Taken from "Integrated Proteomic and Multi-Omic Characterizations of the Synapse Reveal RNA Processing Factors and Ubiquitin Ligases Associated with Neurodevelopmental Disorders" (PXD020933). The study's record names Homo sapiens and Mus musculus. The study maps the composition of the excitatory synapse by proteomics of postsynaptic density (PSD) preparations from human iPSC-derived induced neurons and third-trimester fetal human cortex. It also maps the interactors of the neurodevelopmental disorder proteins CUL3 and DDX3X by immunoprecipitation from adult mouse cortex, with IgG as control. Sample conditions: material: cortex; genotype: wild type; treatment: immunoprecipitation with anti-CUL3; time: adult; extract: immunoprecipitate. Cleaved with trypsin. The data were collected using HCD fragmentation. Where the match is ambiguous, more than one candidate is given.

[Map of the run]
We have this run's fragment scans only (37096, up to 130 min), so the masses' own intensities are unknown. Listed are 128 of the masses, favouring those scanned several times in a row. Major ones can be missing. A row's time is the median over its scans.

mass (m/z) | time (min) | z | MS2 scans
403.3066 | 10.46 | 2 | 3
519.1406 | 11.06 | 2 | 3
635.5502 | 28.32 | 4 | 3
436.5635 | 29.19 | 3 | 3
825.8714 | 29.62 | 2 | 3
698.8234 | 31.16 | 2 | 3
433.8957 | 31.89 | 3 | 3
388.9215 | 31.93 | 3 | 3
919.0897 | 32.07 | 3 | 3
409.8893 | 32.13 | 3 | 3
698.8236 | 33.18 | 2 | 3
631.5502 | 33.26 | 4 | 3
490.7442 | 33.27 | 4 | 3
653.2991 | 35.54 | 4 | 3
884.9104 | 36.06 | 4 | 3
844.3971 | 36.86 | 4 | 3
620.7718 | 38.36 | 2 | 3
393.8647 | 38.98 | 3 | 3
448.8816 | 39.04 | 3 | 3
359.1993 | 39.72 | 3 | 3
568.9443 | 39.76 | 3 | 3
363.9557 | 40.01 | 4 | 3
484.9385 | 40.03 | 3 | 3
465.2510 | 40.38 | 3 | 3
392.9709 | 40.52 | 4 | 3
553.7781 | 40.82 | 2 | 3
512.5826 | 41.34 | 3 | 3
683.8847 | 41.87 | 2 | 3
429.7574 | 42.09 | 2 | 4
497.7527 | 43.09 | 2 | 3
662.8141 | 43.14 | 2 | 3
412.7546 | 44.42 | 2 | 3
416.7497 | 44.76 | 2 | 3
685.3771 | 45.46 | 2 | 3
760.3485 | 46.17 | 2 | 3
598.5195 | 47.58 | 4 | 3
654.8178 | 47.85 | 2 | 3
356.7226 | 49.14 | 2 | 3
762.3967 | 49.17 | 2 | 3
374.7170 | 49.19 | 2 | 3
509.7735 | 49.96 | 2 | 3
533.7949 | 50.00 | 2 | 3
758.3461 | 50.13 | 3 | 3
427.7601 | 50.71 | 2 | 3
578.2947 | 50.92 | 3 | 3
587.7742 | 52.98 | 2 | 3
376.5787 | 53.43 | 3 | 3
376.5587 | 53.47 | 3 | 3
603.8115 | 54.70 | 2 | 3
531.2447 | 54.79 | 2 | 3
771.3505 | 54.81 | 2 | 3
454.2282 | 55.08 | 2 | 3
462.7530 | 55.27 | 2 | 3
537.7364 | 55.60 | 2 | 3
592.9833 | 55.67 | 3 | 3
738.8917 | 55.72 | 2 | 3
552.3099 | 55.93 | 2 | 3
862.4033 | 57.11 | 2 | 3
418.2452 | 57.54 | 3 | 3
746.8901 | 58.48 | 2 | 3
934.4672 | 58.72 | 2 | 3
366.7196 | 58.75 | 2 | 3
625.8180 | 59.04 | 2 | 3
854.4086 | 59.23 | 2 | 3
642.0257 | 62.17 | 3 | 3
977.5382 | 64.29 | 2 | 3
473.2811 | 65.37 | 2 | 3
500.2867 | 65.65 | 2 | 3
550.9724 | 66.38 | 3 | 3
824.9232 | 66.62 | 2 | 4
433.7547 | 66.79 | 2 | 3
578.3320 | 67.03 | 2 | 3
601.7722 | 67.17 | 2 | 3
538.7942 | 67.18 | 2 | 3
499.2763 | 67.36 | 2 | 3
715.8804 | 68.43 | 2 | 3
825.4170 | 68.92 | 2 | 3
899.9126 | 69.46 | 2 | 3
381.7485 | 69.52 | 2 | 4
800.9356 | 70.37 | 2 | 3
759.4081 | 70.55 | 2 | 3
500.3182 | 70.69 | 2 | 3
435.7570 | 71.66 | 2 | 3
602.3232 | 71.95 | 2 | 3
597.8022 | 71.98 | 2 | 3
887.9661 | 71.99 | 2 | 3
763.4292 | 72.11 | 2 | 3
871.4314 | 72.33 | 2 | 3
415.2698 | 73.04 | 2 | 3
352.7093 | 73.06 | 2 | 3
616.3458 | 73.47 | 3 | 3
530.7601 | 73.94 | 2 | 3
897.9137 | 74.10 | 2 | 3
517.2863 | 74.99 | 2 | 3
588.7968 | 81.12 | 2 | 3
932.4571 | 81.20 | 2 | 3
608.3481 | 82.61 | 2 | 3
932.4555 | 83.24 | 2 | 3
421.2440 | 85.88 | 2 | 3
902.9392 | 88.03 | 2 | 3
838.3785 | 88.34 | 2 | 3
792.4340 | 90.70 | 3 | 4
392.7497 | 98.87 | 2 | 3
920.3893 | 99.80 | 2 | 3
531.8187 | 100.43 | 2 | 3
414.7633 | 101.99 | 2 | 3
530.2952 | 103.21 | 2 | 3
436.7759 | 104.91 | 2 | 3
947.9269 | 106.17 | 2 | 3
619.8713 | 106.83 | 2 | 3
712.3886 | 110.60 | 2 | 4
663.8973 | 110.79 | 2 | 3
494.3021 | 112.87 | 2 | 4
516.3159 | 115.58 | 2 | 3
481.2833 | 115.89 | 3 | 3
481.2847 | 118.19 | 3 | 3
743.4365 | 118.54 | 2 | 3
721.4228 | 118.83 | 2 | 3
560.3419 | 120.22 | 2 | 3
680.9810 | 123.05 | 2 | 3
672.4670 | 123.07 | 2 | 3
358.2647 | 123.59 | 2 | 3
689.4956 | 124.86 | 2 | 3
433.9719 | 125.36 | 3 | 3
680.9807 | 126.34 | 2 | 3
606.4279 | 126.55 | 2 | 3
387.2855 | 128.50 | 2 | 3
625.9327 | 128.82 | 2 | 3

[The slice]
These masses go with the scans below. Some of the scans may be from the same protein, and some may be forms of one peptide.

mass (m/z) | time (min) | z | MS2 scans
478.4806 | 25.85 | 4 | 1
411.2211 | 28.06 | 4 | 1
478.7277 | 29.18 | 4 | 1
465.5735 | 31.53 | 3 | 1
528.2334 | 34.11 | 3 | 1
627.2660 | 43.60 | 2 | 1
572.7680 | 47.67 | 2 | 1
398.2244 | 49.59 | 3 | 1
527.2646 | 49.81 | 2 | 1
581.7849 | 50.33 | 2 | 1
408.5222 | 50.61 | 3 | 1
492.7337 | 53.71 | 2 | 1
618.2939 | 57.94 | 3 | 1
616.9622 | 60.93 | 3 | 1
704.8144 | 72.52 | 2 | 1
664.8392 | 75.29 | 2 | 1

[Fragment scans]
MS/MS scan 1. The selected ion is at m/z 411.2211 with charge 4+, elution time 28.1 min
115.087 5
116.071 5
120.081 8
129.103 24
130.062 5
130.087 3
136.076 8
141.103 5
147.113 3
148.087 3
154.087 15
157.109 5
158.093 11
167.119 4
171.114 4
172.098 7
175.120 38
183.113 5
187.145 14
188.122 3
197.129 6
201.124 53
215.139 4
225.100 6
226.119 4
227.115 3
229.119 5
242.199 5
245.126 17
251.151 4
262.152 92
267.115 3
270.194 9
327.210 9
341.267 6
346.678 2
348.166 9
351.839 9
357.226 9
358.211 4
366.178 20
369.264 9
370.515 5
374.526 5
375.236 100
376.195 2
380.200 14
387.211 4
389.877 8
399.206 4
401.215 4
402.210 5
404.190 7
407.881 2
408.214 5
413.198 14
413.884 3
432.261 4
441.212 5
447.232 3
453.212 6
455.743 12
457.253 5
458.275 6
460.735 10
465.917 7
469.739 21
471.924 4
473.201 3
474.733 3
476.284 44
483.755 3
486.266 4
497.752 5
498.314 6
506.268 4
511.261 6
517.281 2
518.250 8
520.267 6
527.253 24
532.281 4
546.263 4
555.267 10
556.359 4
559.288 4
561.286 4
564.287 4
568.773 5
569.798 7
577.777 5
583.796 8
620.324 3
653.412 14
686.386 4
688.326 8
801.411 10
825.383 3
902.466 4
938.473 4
Likeliest peptide: DLHSKNKDDLTLSR
Confidence: very strong, 99%
From: Microtubule-associated protein 2 (Map2, P20357)
Ions assigned: {"175.120": "y1+", "262.152": "y2+", "375.236": "y3+", "188.122": "y3++", "476.284": "y4+", "471.924": "y12+++", "229.119": "b2+", "366.178": "b3+", "453.212": "b4+", "938.473": "b8+", "469.739": "b8++", "527.253": "b9++", "351.839": "b9+++", "583.796": "b10++", "157.109": "y1-H2O+", "158.093": "y1-NH3+", "245.126": "y2-NH3+", "357.226": "y3-H2O+", "358.211": "y3-NH3+", "458.275": "y4-H2O+", "686.386": "y6-H2O+", "801.411": "y7-H2O+", "401.215": "y7-H2O++", "348.166": "b3-H2O+", "460.735": "b8-H2O++", "518.250": "b9-H2O++", "201.124": "a2+", "187.145": "internal LT-CO", "197.129": "internal LT-H2O", "215.139": "internal LT", "225.100": "internal HS", "251.151": "internal LH", "473.201": "internal NKDD", "486.266": "internal KNKD"}

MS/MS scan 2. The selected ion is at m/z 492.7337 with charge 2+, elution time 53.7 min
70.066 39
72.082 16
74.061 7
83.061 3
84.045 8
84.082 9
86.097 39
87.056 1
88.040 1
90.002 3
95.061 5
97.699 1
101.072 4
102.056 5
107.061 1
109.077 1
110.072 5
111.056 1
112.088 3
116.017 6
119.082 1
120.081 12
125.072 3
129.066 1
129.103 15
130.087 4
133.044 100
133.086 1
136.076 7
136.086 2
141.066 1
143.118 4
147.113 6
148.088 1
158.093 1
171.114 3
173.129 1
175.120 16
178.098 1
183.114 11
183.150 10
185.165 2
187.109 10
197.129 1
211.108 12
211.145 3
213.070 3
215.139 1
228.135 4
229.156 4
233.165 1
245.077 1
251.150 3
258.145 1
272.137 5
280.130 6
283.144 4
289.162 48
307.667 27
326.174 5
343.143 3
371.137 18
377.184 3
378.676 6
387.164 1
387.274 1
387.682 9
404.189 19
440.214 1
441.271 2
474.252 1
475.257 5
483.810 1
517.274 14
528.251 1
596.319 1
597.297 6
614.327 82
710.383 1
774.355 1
Likeliest peptide: (pyro)-QVC(cam)PLDNR
Confidence: very strong, 99%
From: E3 ubiquitin-protein ligase RBX1 (Rbx1, P62878)
Ions assigned: {"175.120": "y1+", "289.162": "y2+", "404.189": "y3+", "517.274": "y4+", "614.327": "y5+", "307.667": "y5++", "774.355": "y6+", "387.682": "y6++", "211.108": "b2+", "371.137": "b3+", "158.093": "y1-NH3+", "272.137": "y2-NH3+", "387.164": "y3-NH3+", "596.319": "y5-H2O+", "597.297": "y5-NH3+", "378.676": "y6-H2O++", "84.045": "a1+", "183.114": "a2+", "343.143": "a3+", "183.150": "internal PL-CO", "211.145": "internal PL", "326.174": "internal PLD", "440.214": "internal PLDN", "70.066": "P immonium", "72.082": "V immonium", "86.097": "L/I immonium", "87.056": "N immonium", "88.040": "D immonium", "101.072": "Q immonium", "112.088": "R-NH3 immonium", "133.044": "C(cam) immonium"}

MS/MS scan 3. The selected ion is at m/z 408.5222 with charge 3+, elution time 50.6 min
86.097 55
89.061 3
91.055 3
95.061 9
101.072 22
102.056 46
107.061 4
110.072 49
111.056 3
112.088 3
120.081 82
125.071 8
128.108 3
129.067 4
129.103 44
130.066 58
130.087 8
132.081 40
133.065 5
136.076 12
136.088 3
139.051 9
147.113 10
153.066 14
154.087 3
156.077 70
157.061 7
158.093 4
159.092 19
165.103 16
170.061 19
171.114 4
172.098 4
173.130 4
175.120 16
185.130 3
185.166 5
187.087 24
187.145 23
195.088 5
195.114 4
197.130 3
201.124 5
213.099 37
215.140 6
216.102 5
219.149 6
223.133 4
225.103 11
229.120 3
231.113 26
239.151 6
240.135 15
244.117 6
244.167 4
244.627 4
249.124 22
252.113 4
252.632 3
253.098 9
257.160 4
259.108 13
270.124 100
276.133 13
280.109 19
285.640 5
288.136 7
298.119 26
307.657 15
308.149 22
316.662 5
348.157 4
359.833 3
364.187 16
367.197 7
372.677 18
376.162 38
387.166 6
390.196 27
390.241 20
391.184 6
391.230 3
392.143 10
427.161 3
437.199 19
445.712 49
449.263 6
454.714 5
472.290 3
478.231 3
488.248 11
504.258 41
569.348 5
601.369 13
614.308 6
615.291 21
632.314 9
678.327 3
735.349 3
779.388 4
Likeliest peptide: EWEFQKYGH
Confidence: very strong, 99%
From: E3 ubiquitin-protein ligase RBX1 (Rbx1, P62878)
Ions assigned: {"156.077": "y1+", "213.099": "y2+", "376.162": "y3+", "504.258": "y4+", "252.632": "y4++", "632.314": "y5+", "316.662": "y5++", "779.388": "y6+", "390.196": "y6++", "454.714": "y7++", "195.088": "y2-H2O+", "244.117": "y4-NH3++", "615.291": "y5-NH3+", "308.149": "y5-NH3++", "445.712": "y7-H2O++", "298.119": "b2-H2O+", "427.161": "b3-H2O+", "102.056": "a1+", "288.136": "a2+", "101.072": "Q immonium", "110.072": "H immonium", "120.081": "F immonium", "136.076": "Y immonium", "159.092": "W immonium"}

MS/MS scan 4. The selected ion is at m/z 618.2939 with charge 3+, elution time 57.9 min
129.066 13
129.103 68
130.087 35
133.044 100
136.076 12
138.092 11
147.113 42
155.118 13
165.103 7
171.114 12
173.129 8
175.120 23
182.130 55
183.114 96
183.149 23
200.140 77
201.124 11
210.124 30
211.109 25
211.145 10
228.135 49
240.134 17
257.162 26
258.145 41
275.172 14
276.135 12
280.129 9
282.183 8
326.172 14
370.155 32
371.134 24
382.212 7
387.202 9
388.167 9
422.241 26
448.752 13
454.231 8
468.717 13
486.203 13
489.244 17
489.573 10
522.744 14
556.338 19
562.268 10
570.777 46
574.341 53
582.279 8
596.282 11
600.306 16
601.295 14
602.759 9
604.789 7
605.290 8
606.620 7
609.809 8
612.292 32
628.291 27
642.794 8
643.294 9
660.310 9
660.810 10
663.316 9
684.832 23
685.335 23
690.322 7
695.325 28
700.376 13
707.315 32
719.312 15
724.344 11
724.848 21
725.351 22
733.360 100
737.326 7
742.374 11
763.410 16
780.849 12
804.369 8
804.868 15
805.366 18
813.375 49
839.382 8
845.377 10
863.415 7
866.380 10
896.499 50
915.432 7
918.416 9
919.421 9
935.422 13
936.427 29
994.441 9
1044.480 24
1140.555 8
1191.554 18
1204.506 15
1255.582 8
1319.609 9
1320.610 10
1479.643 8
Likeliest peptide: QVC(cam)PLDNREW(kyn)EFQK
Confidence: strong, 85%
Other possibilities: something else - very weak, 15%
From: E3 ubiquitin-protein ligase RBX1 (Rbx1, P62878)
Ions assigned: {"147.113": "y1+", "275.172": "y2+", "138.092": "y2++", "422.241": "y3+", "1140.555": "y8+", "570.777": "y8++", "1255.582": "y9+", "628.291": "y9++", "684.832": "y10++", "733.360": "y11++", "489.244": "y11+++", "813.375": "y12++", "228.135": "b2+", "388.167": "b3+", "129.103": "y1-H2O+", "130.087": "y1-NH3+", "257.162": "y2-H2O+", "258.145": "y2-NH3+", "562.268": "y8-NH3++", "724.848": "y11-NH3++", "804.369": "y12-H2O++", "804.868": "y12-NH3++", "210.124": "b2-H2O+", "211.109": "b2-NH3+", "370.155": "b3-H2O+", "695.325": "b6-H2O+", "642.794": "b10-H2O++", "643.294": "b10-NH3++", "707.315": "b11-H2O++", "780.849": "b12-H2O++", "845.377": "b13-NH3++", "200.140": "a2+", "612.292": "prec-H2O+++", "183.149": "internal PL-CO", "211.145": "internal PL", "276.135": "internal FQ", "326.172": "internal PLD", "486.203": "internal C(cam)PLD", "133.044": "C(cam) immonium", "685.335": "y10++ 13C", "725.351": "y11-NH3++ 13C", "805.366": "y12-NH3++ 13C"}

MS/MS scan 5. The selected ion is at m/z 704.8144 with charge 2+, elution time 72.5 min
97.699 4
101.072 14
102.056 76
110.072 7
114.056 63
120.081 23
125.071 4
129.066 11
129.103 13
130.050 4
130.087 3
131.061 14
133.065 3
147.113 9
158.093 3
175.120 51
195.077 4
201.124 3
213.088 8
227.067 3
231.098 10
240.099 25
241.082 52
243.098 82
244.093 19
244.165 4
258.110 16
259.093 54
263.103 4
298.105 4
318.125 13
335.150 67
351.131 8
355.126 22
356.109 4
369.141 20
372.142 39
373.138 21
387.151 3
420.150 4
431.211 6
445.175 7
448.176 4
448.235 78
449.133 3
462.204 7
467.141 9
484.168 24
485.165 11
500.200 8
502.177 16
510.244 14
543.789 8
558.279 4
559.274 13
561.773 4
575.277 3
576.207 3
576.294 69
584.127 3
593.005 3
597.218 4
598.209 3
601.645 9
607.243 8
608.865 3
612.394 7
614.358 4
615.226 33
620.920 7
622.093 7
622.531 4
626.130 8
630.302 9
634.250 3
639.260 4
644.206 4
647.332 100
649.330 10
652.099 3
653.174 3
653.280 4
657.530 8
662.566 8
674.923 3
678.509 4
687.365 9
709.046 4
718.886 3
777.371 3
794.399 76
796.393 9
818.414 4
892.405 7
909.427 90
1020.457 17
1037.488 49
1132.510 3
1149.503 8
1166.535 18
Likeliest peptide: (ac)-AEEQDFAQLC(cam)R
Confidence: very strong, 99%
From: Kelch-like protein 22 (Klhl22, Q99JN2)
Ions assigned: {"175.120": "y1+", "335.150": "y2+", "448.235": "y3+", "576.294": "y4+", "647.332": "y5+", "794.399": "y6+", "909.427": "y7+", "1037.488": "y8+", "1166.535": "y9+", "114.056": "b1+", "243.098": "b2+", "372.142": "b3+", "500.200": "b4+", "615.226": "b5+", "158.093": "y1-NH3+", "318.125": "y2-NH3+", "431.211": "y3-NH3+", "558.279": "y4-H2O+", "630.302": "y5-NH3+", "777.371": "y6-NH3+", "892.405": "y7-NH3+", "1020.457": "y8-NH3+", "510.244": "y8-H2O++", "1149.503": "y9-NH3+", "597.218": "b5-H2O+", "231.098": "internal EE-CO", "240.099": "internal EQ-H2O", "241.082": "internal EE-H2O", "244.093": "internal QD", "258.110": "internal EQ", "259.093": "internal EE", "263.103": "internal DF", "355.126": "internal EQD-H2O", "369.141": "internal EEQ-H2O", "373.138": "internal EQD", "387.151": "internal EEQ", "502.177": "internal EEQD", "101.072": "Q immonium", "102.056": "E immonium", "120.081": "F immonium"}

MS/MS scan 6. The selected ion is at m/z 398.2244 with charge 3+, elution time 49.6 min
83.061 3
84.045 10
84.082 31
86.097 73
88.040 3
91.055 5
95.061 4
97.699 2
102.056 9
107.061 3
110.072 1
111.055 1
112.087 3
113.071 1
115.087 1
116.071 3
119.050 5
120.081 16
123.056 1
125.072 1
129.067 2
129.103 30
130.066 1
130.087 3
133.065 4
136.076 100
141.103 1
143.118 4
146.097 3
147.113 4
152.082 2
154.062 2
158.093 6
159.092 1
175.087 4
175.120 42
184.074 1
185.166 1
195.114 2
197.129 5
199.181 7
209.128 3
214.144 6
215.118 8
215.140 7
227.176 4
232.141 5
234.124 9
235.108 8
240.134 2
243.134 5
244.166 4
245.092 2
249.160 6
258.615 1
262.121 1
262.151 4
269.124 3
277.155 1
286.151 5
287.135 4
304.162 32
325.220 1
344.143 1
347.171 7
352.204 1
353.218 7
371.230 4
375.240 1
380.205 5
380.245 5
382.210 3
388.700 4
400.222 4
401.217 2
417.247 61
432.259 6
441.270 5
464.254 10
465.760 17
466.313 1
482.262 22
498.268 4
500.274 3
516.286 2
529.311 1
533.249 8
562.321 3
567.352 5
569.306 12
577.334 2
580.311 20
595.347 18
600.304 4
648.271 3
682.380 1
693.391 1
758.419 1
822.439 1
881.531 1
Likeliest peptide: unidentified

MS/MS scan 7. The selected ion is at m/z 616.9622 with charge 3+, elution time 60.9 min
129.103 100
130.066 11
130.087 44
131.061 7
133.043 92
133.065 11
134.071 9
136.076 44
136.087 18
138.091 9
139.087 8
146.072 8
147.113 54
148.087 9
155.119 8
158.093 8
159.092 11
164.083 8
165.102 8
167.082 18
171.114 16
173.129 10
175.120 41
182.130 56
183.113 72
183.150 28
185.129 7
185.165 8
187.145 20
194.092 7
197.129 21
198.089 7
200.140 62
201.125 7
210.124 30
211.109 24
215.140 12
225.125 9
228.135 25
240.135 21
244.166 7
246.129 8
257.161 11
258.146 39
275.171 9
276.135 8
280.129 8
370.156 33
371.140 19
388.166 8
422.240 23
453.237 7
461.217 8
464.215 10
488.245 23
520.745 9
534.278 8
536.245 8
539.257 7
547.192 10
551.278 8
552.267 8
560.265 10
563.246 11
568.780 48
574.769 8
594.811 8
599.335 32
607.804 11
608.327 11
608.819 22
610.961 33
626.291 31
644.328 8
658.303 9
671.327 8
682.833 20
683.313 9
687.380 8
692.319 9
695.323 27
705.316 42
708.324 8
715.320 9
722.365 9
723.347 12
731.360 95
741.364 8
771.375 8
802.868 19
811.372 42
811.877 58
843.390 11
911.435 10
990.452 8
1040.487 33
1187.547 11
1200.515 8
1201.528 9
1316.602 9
Against scan 4, this peptide measures about 4.00 Da lighter. The peaks in common include scan 4's b2+, b3+, y1+, y2+, y2++ and y3+. Shifted by that mass, divided by the ion's charge: scan 4's y8++ to 568.780, y9++ to 626.291, y10++ to 682.833, y11++ to 731.360, y12++ to 811.372.
Likeliest peptide: QVC(cam)PLDNREWEFQK
Confidence: very strong, 99%
From: E3 ubiquitin-protein ligase RBX1 (Rbx1, P62878)
Ions assigned: {"147.113": "y1+", "275.171": "y2+", "138.091": "y2++", "422.240": "y3+", "551.278": "y4+", "568.780": "y8++", "626.291": "y9++", "682.833": "y10++", "731.360": "y11++", "811.372": "y12++", "228.135": "b2+", "388.166": "b3+", "129.103": "y1-H2O+", "130.087": "y1-NH3+", "257.161": "y2-H2O+", "258.146": "y2-NH3+", "560.265": "y8-NH3++", "722.365": "y11-H2O++", "802.868": "y12-NH3++", "210.124": "b2-H2O+", "211.109": "b2-NH3+", "370.156": "b3-H2O+", "371.140": "b3-NH3+", "695.323": "b6-H2O+", "705.316": "b11-H2O++", "200.140": "a2+", "610.961": "prec-H2O+++", "133.043": "C(cam) immonium", "159.092": "W immonium", "811.877": "y12++ 13C"}

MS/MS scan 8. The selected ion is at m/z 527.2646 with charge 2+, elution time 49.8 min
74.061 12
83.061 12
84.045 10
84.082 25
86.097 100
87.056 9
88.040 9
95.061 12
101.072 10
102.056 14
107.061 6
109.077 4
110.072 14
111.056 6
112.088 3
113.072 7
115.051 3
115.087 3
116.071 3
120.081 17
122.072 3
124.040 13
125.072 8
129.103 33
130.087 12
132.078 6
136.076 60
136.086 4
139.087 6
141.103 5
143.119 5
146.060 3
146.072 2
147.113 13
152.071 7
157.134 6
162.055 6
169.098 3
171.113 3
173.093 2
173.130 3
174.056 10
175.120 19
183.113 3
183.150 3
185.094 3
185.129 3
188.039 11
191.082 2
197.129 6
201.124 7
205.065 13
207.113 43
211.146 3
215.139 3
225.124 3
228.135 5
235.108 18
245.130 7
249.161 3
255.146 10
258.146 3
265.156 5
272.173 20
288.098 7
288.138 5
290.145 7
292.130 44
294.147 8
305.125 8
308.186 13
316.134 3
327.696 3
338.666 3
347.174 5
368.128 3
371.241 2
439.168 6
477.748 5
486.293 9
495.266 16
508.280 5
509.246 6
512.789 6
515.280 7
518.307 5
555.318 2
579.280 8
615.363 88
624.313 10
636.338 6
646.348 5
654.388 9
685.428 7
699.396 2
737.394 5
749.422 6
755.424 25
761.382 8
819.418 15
Likeliest peptide: AYGM(ox)PFVPR
Confidence: very strong, 99%
From: Apical junction component 1 homolog (Ajm1, A2AJA9)
Ions assigned: {"175.120": "y1+", "272.173": "y2+", "371.241": "y3+", "518.307": "y4+", "615.363": "y5+", "308.186": "y5++", "819.418": "y7+", "235.108": "b2+", "292.130": "b3+", "439.168": "b4+", "255.146": "y2-NH3+", "755.424": "y7-CH4SO+", "207.113": "a2+", "495.266": "prec-CH4SO++", "368.128": "internal YGM(ox)", "112.088": "R-NH3 immonium", "120.081": "F immonium", "136.076": "Y immonium"}

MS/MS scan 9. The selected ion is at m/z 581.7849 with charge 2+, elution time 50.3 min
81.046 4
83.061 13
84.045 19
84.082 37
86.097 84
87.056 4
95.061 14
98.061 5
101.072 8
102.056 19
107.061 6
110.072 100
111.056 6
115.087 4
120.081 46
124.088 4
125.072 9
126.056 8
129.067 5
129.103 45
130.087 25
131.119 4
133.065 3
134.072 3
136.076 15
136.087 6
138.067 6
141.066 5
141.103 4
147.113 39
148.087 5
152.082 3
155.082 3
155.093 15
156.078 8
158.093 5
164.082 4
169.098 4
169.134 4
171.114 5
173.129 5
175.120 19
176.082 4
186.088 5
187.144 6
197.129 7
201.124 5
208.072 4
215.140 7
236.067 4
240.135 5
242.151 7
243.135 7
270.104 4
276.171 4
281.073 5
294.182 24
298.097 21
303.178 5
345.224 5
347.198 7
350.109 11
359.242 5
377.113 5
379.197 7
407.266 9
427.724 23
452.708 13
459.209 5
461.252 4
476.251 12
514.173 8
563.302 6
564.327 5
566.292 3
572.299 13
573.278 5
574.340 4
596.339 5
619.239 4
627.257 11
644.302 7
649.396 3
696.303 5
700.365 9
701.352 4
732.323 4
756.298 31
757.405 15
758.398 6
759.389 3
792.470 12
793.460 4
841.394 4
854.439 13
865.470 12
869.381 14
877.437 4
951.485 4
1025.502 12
Likeliest peptide: HC(cam)SELELFK
Confidence: very strong, 99%
From: Kelch-like protein 9 (Klhl9, Q6ZPT1)
Ions assigned: {"147.113": "y1+", "294.182": "y2+", "407.266": "y3+", "649.396": "y5+", "865.470": "y7+", "1025.502": "y8+", "298.097": "b2+", "514.173": "b4+", "627.257": "b5+", "756.298": "b6+", "869.381": "b7+", "129.103": "y1-H2O+", "130.087": "y1-NH3+", "276.171": "y2-H2O+", "270.104": "a2+", "841.394": "a7+", "215.140": "internal EL-CO", "243.135": "internal EL", "377.113": "internal C(cam)SE", "459.209": "internal SELE", "84.045": "E-H2O immonium", "84.082": "K-NH3 immonium", "86.097": "L/I immonium", "102.056": "E immonium", "110.072": "H immonium", "120.081": "F immonium"}

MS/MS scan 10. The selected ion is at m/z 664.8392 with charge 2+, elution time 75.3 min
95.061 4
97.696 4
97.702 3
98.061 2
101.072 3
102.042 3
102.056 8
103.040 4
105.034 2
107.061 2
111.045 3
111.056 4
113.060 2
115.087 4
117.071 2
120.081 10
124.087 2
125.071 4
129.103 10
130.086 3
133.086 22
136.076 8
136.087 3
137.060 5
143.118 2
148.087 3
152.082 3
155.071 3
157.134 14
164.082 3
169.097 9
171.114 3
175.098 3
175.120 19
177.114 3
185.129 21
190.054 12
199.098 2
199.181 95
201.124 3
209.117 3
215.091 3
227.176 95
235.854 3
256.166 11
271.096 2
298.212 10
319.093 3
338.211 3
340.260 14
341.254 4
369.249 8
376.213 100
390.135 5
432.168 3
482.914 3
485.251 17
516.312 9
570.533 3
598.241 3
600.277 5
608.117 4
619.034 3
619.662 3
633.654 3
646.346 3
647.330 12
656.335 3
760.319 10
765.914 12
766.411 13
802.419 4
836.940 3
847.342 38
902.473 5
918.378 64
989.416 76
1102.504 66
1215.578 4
Likeliest peptide: ILLAASC(cam)DYFR
Confidence: very strong, 99%
From: Kelch-like protein 22 (Klhl22, Q99JN2)
Ions assigned: {"175.120": "y1+", "485.251": "y3+", "600.277": "y4+", "760.319": "y5+", "847.342": "y6+", "918.378": "y7+", "989.416": "y8+", "1102.504": "y9+", "1215.578": "y10+", "227.176": "b2+", "340.260": "b3+", "199.181": "a2+", "157.134": "internal LA-CO", "185.129": "internal LA", "256.166": "internal LAA", "298.212": "internal LLA", "369.249": "internal LLAA", "120.081": "F immonium", "136.076": "Y immonium"}

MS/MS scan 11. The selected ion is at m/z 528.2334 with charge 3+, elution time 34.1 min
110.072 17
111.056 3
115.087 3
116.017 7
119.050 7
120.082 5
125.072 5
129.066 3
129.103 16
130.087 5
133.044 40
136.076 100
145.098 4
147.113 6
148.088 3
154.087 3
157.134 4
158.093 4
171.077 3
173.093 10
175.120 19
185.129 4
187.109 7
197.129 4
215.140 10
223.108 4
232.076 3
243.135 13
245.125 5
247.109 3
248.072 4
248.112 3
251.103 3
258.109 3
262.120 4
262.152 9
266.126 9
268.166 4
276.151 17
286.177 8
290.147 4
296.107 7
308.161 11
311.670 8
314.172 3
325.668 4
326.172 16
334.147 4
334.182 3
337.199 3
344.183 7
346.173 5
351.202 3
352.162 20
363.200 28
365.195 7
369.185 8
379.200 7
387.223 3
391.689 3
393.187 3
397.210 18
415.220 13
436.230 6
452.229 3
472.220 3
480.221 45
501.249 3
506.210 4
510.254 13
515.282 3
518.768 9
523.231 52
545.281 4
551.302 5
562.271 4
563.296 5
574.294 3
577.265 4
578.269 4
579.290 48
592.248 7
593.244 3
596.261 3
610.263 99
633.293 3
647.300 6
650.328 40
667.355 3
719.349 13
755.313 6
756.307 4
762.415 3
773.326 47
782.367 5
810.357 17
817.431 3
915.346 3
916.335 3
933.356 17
Likeliest peptide: DVHQVAC(cam)YSC(cam)TSR
Confidence: very strong, 99%
From: Kelch-like protein 22 (Klhl22, Q99JN2)
Ions assigned: {"175.120": "y1+", "262.152": "y2+", "363.200": "y3+", "523.231": "y4+", "262.120": "y4++", "610.263": "y5+", "773.326": "y6+", "933.356": "y7+", "352.162": "b3+", "480.221": "b4+", "579.290": "b5+", "290.147": "b5++", "650.328": "b6+", "325.668": "b6++", "810.357": "b7+", "158.093": "y1-NH3+", "245.125": "y2-NH3+", "346.173": "y3-NH3+", "592.248": "y5-H2O+", "755.313": "y6-H2O+", "756.307": "y6-NH3+", "915.346": "y7-H2O+", "916.335": "y7-NH3+", "187.109": "a2+", "452.229": "a4+", "782.367": "a7+", "223.108": "internal YS-CO", "232.076": "internal AC(cam)", "248.072": "internal SC(cam)", "251.103": "internal YS", "266.126": "internal HQ", "365.195": "internal VHQ", "436.230": "internal HQVA", "110.072": "H immonium", "133.044": "C(cam) immonium", "136.076": "Y immonium"}

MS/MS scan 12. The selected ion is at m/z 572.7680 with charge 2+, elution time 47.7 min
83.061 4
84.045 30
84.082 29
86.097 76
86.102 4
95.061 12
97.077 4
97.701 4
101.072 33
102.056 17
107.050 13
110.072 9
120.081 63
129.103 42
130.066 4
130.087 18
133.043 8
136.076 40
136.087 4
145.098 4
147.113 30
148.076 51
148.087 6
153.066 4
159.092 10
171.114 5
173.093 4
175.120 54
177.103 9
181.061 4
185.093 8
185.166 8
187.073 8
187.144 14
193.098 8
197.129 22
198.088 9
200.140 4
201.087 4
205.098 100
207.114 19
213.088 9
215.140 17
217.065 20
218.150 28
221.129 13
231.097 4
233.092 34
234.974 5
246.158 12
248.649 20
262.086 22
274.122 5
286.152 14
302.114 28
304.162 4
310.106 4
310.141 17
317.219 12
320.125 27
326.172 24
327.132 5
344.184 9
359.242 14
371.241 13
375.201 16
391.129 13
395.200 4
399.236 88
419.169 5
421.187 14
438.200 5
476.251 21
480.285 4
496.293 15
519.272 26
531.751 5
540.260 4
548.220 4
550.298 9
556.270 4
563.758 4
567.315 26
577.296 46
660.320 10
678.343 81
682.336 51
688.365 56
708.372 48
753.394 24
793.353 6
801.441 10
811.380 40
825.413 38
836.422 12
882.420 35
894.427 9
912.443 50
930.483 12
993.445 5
Likeliest peptide: M(ox)NEWSYVAK at M+1
Confidence: strong, 90%
From: Kelch-like protein 9 (Klhl9, Q6ZPT1)
Ions assigned: {"147.113": "y1+", "218.150": "y2+", "317.219": "y3+", "480.285": "y4+", "567.315": "y5+", "753.394": "y6+", "262.086": "b2+", "391.129": "b3+", "129.103": "y1-H2O+", "130.087": "y1-NH3+", "200.140": "y2-H2O+", "198.088": "b2-CH4SO+", "327.132": "b3-CH4SO+", "540.260": "prec-CH4SO++", "84.045": "E-H2O immonium", "84.082": "K-NH3 immonium", "102.056": "E immonium", "136.076": "Y immonium", "159.092": "W immonium"}

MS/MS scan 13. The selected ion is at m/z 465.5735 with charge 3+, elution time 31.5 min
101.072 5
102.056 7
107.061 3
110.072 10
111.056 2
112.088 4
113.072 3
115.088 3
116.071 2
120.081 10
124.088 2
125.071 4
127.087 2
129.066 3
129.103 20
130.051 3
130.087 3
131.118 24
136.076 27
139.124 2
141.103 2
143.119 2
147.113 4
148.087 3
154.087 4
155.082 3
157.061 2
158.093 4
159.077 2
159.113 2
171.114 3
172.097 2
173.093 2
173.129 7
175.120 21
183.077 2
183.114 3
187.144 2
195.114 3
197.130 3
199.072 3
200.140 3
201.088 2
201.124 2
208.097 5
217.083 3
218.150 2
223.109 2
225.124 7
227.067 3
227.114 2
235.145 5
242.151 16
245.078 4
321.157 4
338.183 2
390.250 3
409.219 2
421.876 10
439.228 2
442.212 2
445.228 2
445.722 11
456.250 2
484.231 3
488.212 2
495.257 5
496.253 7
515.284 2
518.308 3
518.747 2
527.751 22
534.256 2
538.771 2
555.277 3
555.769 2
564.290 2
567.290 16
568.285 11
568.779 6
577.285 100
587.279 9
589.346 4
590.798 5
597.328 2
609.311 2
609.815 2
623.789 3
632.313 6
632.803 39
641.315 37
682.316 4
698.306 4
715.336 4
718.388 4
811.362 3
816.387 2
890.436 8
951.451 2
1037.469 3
Likeliest peptide: LQVSREDAGTYR
Confidence: very strong, 99%
From: Intercellular adhesion molecule 5 (Icam5, Q60625)
Ions assigned: {"175.120": "y1+", "338.183": "y2+", "439.228": "y3+", "496.253": "y4+", "567.290": "y5+", "682.316": "y6+", "811.362": "y7+", "484.231": "y8++", "527.751": "y9++", "577.285": "y10++", "641.315": "y11++", "242.151": "b2+", "158.093": "y1-NH3+", "321.157": "y2-NH3+", "1037.469": "y9-NH3+", "518.747": "y9-H2O++", "568.285": "y10-H2O++", "632.313": "y11-H2O++", "632.803": "y11-NH3++", "225.124": "b2-NH3+", "129.066": "internal AG", "159.077": "internal GT", "217.083": "internal ED-CO", "227.067": "internal ED-H2O", "245.078": "internal ED", "488.212": "internal SRED", "101.072": "Q immonium", "102.056": "E immonium", "112.088": "R-NH3 immonium", "136.076": "Y immonium"}

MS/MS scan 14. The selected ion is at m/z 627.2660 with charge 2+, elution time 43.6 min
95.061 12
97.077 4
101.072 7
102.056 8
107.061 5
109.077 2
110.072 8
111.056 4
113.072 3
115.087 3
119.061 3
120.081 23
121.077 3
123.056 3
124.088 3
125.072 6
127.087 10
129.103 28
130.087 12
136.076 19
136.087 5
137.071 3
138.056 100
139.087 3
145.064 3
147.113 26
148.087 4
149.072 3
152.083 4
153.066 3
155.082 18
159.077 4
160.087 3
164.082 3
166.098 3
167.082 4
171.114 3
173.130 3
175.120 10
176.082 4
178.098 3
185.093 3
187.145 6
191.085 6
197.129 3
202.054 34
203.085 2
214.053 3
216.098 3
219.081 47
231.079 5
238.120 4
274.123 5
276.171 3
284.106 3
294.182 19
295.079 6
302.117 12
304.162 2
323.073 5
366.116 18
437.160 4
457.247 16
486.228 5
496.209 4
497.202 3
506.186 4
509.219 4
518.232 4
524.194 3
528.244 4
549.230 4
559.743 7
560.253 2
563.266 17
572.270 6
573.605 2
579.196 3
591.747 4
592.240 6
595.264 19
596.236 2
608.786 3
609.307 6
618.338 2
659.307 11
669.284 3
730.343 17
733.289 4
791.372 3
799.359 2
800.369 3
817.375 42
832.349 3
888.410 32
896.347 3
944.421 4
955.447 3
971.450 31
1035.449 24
Likeliest peptide: AM(ox)M(ox)ASASDYFK
Confidence: very strong, 99%
From: Kelch-like protein 9 (Klhl9, Q6ZPT1)
Ions assigned: {"147.113": "y1+", "294.182": "y2+", "457.247": "y3+", "572.270": "y4+", "659.307": "y5+", "730.343": "y6+", "817.375": "y7+", "888.410": "y8+", "1035.449": "y9+", "518.232": "y9++", "591.747": "y10++", "219.081": "b2+", "366.116": "b3+", "129.103": "y1-H2O+", "130.087": "y1-NH3+", "276.171": "y2-H2O+", "799.359": "y7-H2O+", "971.450": "y9-CH4SO+", "486.228": "y9-CH4SO++", "509.219": "y9-H2O++", "559.743": "y10-CH4SO++", "155.082": "b2-CH4SO+", "302.117": "b3-CH4SO+", "733.289": "b8-CH4SO+", "896.347": "b9-CH4SO+", "191.085": "a2+", "595.264": "prec-CH4SO++", "120.081": "F immonium", "136.076": "Y immonium"}

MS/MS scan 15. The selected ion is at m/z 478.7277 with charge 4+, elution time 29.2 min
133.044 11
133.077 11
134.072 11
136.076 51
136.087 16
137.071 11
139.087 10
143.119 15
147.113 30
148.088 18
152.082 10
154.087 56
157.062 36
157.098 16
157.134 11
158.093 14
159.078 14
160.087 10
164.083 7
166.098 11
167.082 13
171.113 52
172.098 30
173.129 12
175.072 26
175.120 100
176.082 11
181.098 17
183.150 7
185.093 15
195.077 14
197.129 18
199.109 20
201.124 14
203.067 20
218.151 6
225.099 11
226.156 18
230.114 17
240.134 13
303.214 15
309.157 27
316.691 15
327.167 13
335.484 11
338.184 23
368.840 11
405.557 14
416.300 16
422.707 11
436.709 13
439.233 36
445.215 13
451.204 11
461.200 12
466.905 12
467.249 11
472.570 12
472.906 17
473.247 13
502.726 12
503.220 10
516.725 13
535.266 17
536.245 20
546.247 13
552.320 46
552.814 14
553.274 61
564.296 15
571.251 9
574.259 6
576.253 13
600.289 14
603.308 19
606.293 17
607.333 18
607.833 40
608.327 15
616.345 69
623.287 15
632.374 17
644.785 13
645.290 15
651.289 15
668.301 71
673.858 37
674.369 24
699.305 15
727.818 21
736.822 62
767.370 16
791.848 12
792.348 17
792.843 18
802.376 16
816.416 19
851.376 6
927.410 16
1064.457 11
Likeliest peptide: LPTQPSHSHC(cam)VN(deam)NTYR
Confidence: very strong, 98%
From: Kelch-like protein 22 (Klhl22, Q99JN2)
Ions assigned: {"175.120": "y1+", "338.184": "y2+", "439.233": "y3+", "553.274": "y4+", "668.301": "y5+", "767.370": "y6+", "927.410": "y7+", "1064.457": "y8+", "576.253": "y9++", "644.785": "y10++", "736.822": "y12++", "851.376": "y14++", "158.093": "y1-NH3+", "535.266": "y4-H2O+", "536.245": "y4-NH3+", "727.818": "y12-H2O++", "791.848": "y13-H2O++", "792.348": "y13-NH3++", "183.150": "a2+", "309.157": "internal PTQ-H2O", "327.167": "internal PTQ", "546.247": "internal PSHSH", "133.044": "C(cam) immonium", "136.076": "Y immonium", "645.290": "y10++ 13C", "792.843": "y13-NH3++ 13C"}

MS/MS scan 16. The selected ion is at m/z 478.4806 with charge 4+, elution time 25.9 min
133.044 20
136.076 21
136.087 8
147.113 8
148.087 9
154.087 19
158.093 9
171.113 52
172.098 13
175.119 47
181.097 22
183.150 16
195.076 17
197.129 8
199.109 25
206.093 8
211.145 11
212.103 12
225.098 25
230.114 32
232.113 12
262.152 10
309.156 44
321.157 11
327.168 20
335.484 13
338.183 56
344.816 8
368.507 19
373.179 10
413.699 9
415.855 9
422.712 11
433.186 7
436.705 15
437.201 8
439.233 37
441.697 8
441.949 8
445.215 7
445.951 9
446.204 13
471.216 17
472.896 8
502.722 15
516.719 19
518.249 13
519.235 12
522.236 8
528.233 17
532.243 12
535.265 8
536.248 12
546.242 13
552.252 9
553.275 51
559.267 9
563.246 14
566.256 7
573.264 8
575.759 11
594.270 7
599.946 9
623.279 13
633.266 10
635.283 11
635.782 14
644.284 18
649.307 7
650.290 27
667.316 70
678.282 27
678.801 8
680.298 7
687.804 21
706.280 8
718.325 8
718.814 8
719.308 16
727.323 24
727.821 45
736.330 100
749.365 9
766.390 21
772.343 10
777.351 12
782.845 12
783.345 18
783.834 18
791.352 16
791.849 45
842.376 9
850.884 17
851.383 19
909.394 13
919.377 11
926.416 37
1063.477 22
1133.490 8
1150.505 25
Relative to scan 15, the neutral mass is about 0.99 Da lighter. Recurring here: scan 15's y1+, y2+, y3+ and y4+. Shifted by that mass, divided by the ion's charge: that scan's y5+ to 667.316, y6+ to 766.390, y7+ to 926.416, y8+ to 1063.477, y9++ to 575.759.
Likeliest peptide: LPTQPSHSHC(cam)VNNTYR
Confidence: very strong, 99%
From: Kelch-like protein 22 (Klhl22, Q99JN2)
Ions assigned: {"175.119": "y1+", "338.183": "y2+", "439.233": "y3+", "553.275": "y4+", "667.316": "y5+", "766.390": "y6+", "926.416": "y7+", "1063.477": "y8+", "532.243": "y8++", "1150.505": "y9+", "575.759": "y9++", "644.284": "y10++", "687.804": "y11++", "736.330": "y12++", "850.884": "y14++", "599.946": "y15+++", "211.145": "b2+", "573.264": "b10++", "158.093": "y1-NH3+", "321.157": "y2-NH3+", "535.265": "y4-H2O+", "536.248": "y4-NH3+", "649.307": "y5-H2O+", "650.290": "y5-NH3+", "749.365": "y6-NH3+", "909.394": "y7-NH3+", "1133.490": "y9-NH3+", "635.283": "y10-H2O++", "678.801": "y11-H2O++", "727.323": "y12-H2O++", "791.352": "y13-H2O++", "791.849": "y13-NH3++", "842.376": "y14-NH3++", "183.150": "a2+", "171.113": "internal PT-CO", "181.097": "internal PT-H2O", "199.109": "internal PT", "212.103": "internal TQ-H2O", "225.098": "internal SH", "230.114": "internal TQ", "309.156": "internal PTQ-H2O", "327.168": "internal PTQ", "546.242": "internal PSHSH", "133.044": "C(cam) immonium", "136.076": "Y immonium", "635.782": "y10-H2O++ 13C", "851.383": "y14++ 13C"}

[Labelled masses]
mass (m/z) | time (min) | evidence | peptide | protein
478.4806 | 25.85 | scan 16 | LPTQPSHSHC(cam)VNNTYR | Klhl22
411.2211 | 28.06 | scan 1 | DLHSKNKDDLTLSR | Map2
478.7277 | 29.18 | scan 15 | LPTQPSHSHC(cam)VN(deam)NTYR | Klhl22
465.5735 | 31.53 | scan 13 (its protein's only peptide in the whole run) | LQVSREDAGTYR | Icam5 (rests on one peptide)
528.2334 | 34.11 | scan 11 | DVHQVAC(cam)YSC(cam)TSR | Klhl22
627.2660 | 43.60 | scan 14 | AM(ox)M(ox)ASASDYFK | Klhl9
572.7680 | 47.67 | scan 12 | M(ox)NEWSYVAK at M+1 | Klhl9
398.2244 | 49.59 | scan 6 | unlabelled | -
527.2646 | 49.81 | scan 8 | AYGM(ox)PFVPR | Ajm1
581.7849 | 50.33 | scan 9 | HC(cam)SELELFK | Klhl9
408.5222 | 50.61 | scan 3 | EWEFQKYGH | Rbx1
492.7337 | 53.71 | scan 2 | (pyro)-QVC(cam)PLDNR | Rbx1
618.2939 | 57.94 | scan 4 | QVC(cam)PLDNREW(kyn)EFQK | Rbx1
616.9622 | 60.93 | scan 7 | QVC(cam)PLDNREWEFQK | Rbx1
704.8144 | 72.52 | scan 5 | (ac)-AEEQDFAQLC(cam)R | Klhl22
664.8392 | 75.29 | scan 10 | ILLAASC(cam)DYFR | Klhl22

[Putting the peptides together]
- Scans 2, 3, 4 and 7: 3 peptides of E3 ubiquitin-protein ligase RBX1 (Rbx1, P62878). These scans cover residues 92-108 of its 108 residues.
- Scans 5, 10, 11, 15 and 16: 4 peptides of Kelch-like protein 22 (Klhl22, Q99JN2). These scans cover residues 2-28, 66-76 and 510-522 of its 634 residues.
- Scans 9, 12 and 14: 3 peptides of Kelch-like protein 9 (Klhl9, Q6ZPT1). These scans cover residues 68-78, 209-217 and 423-431 of its 617 residues.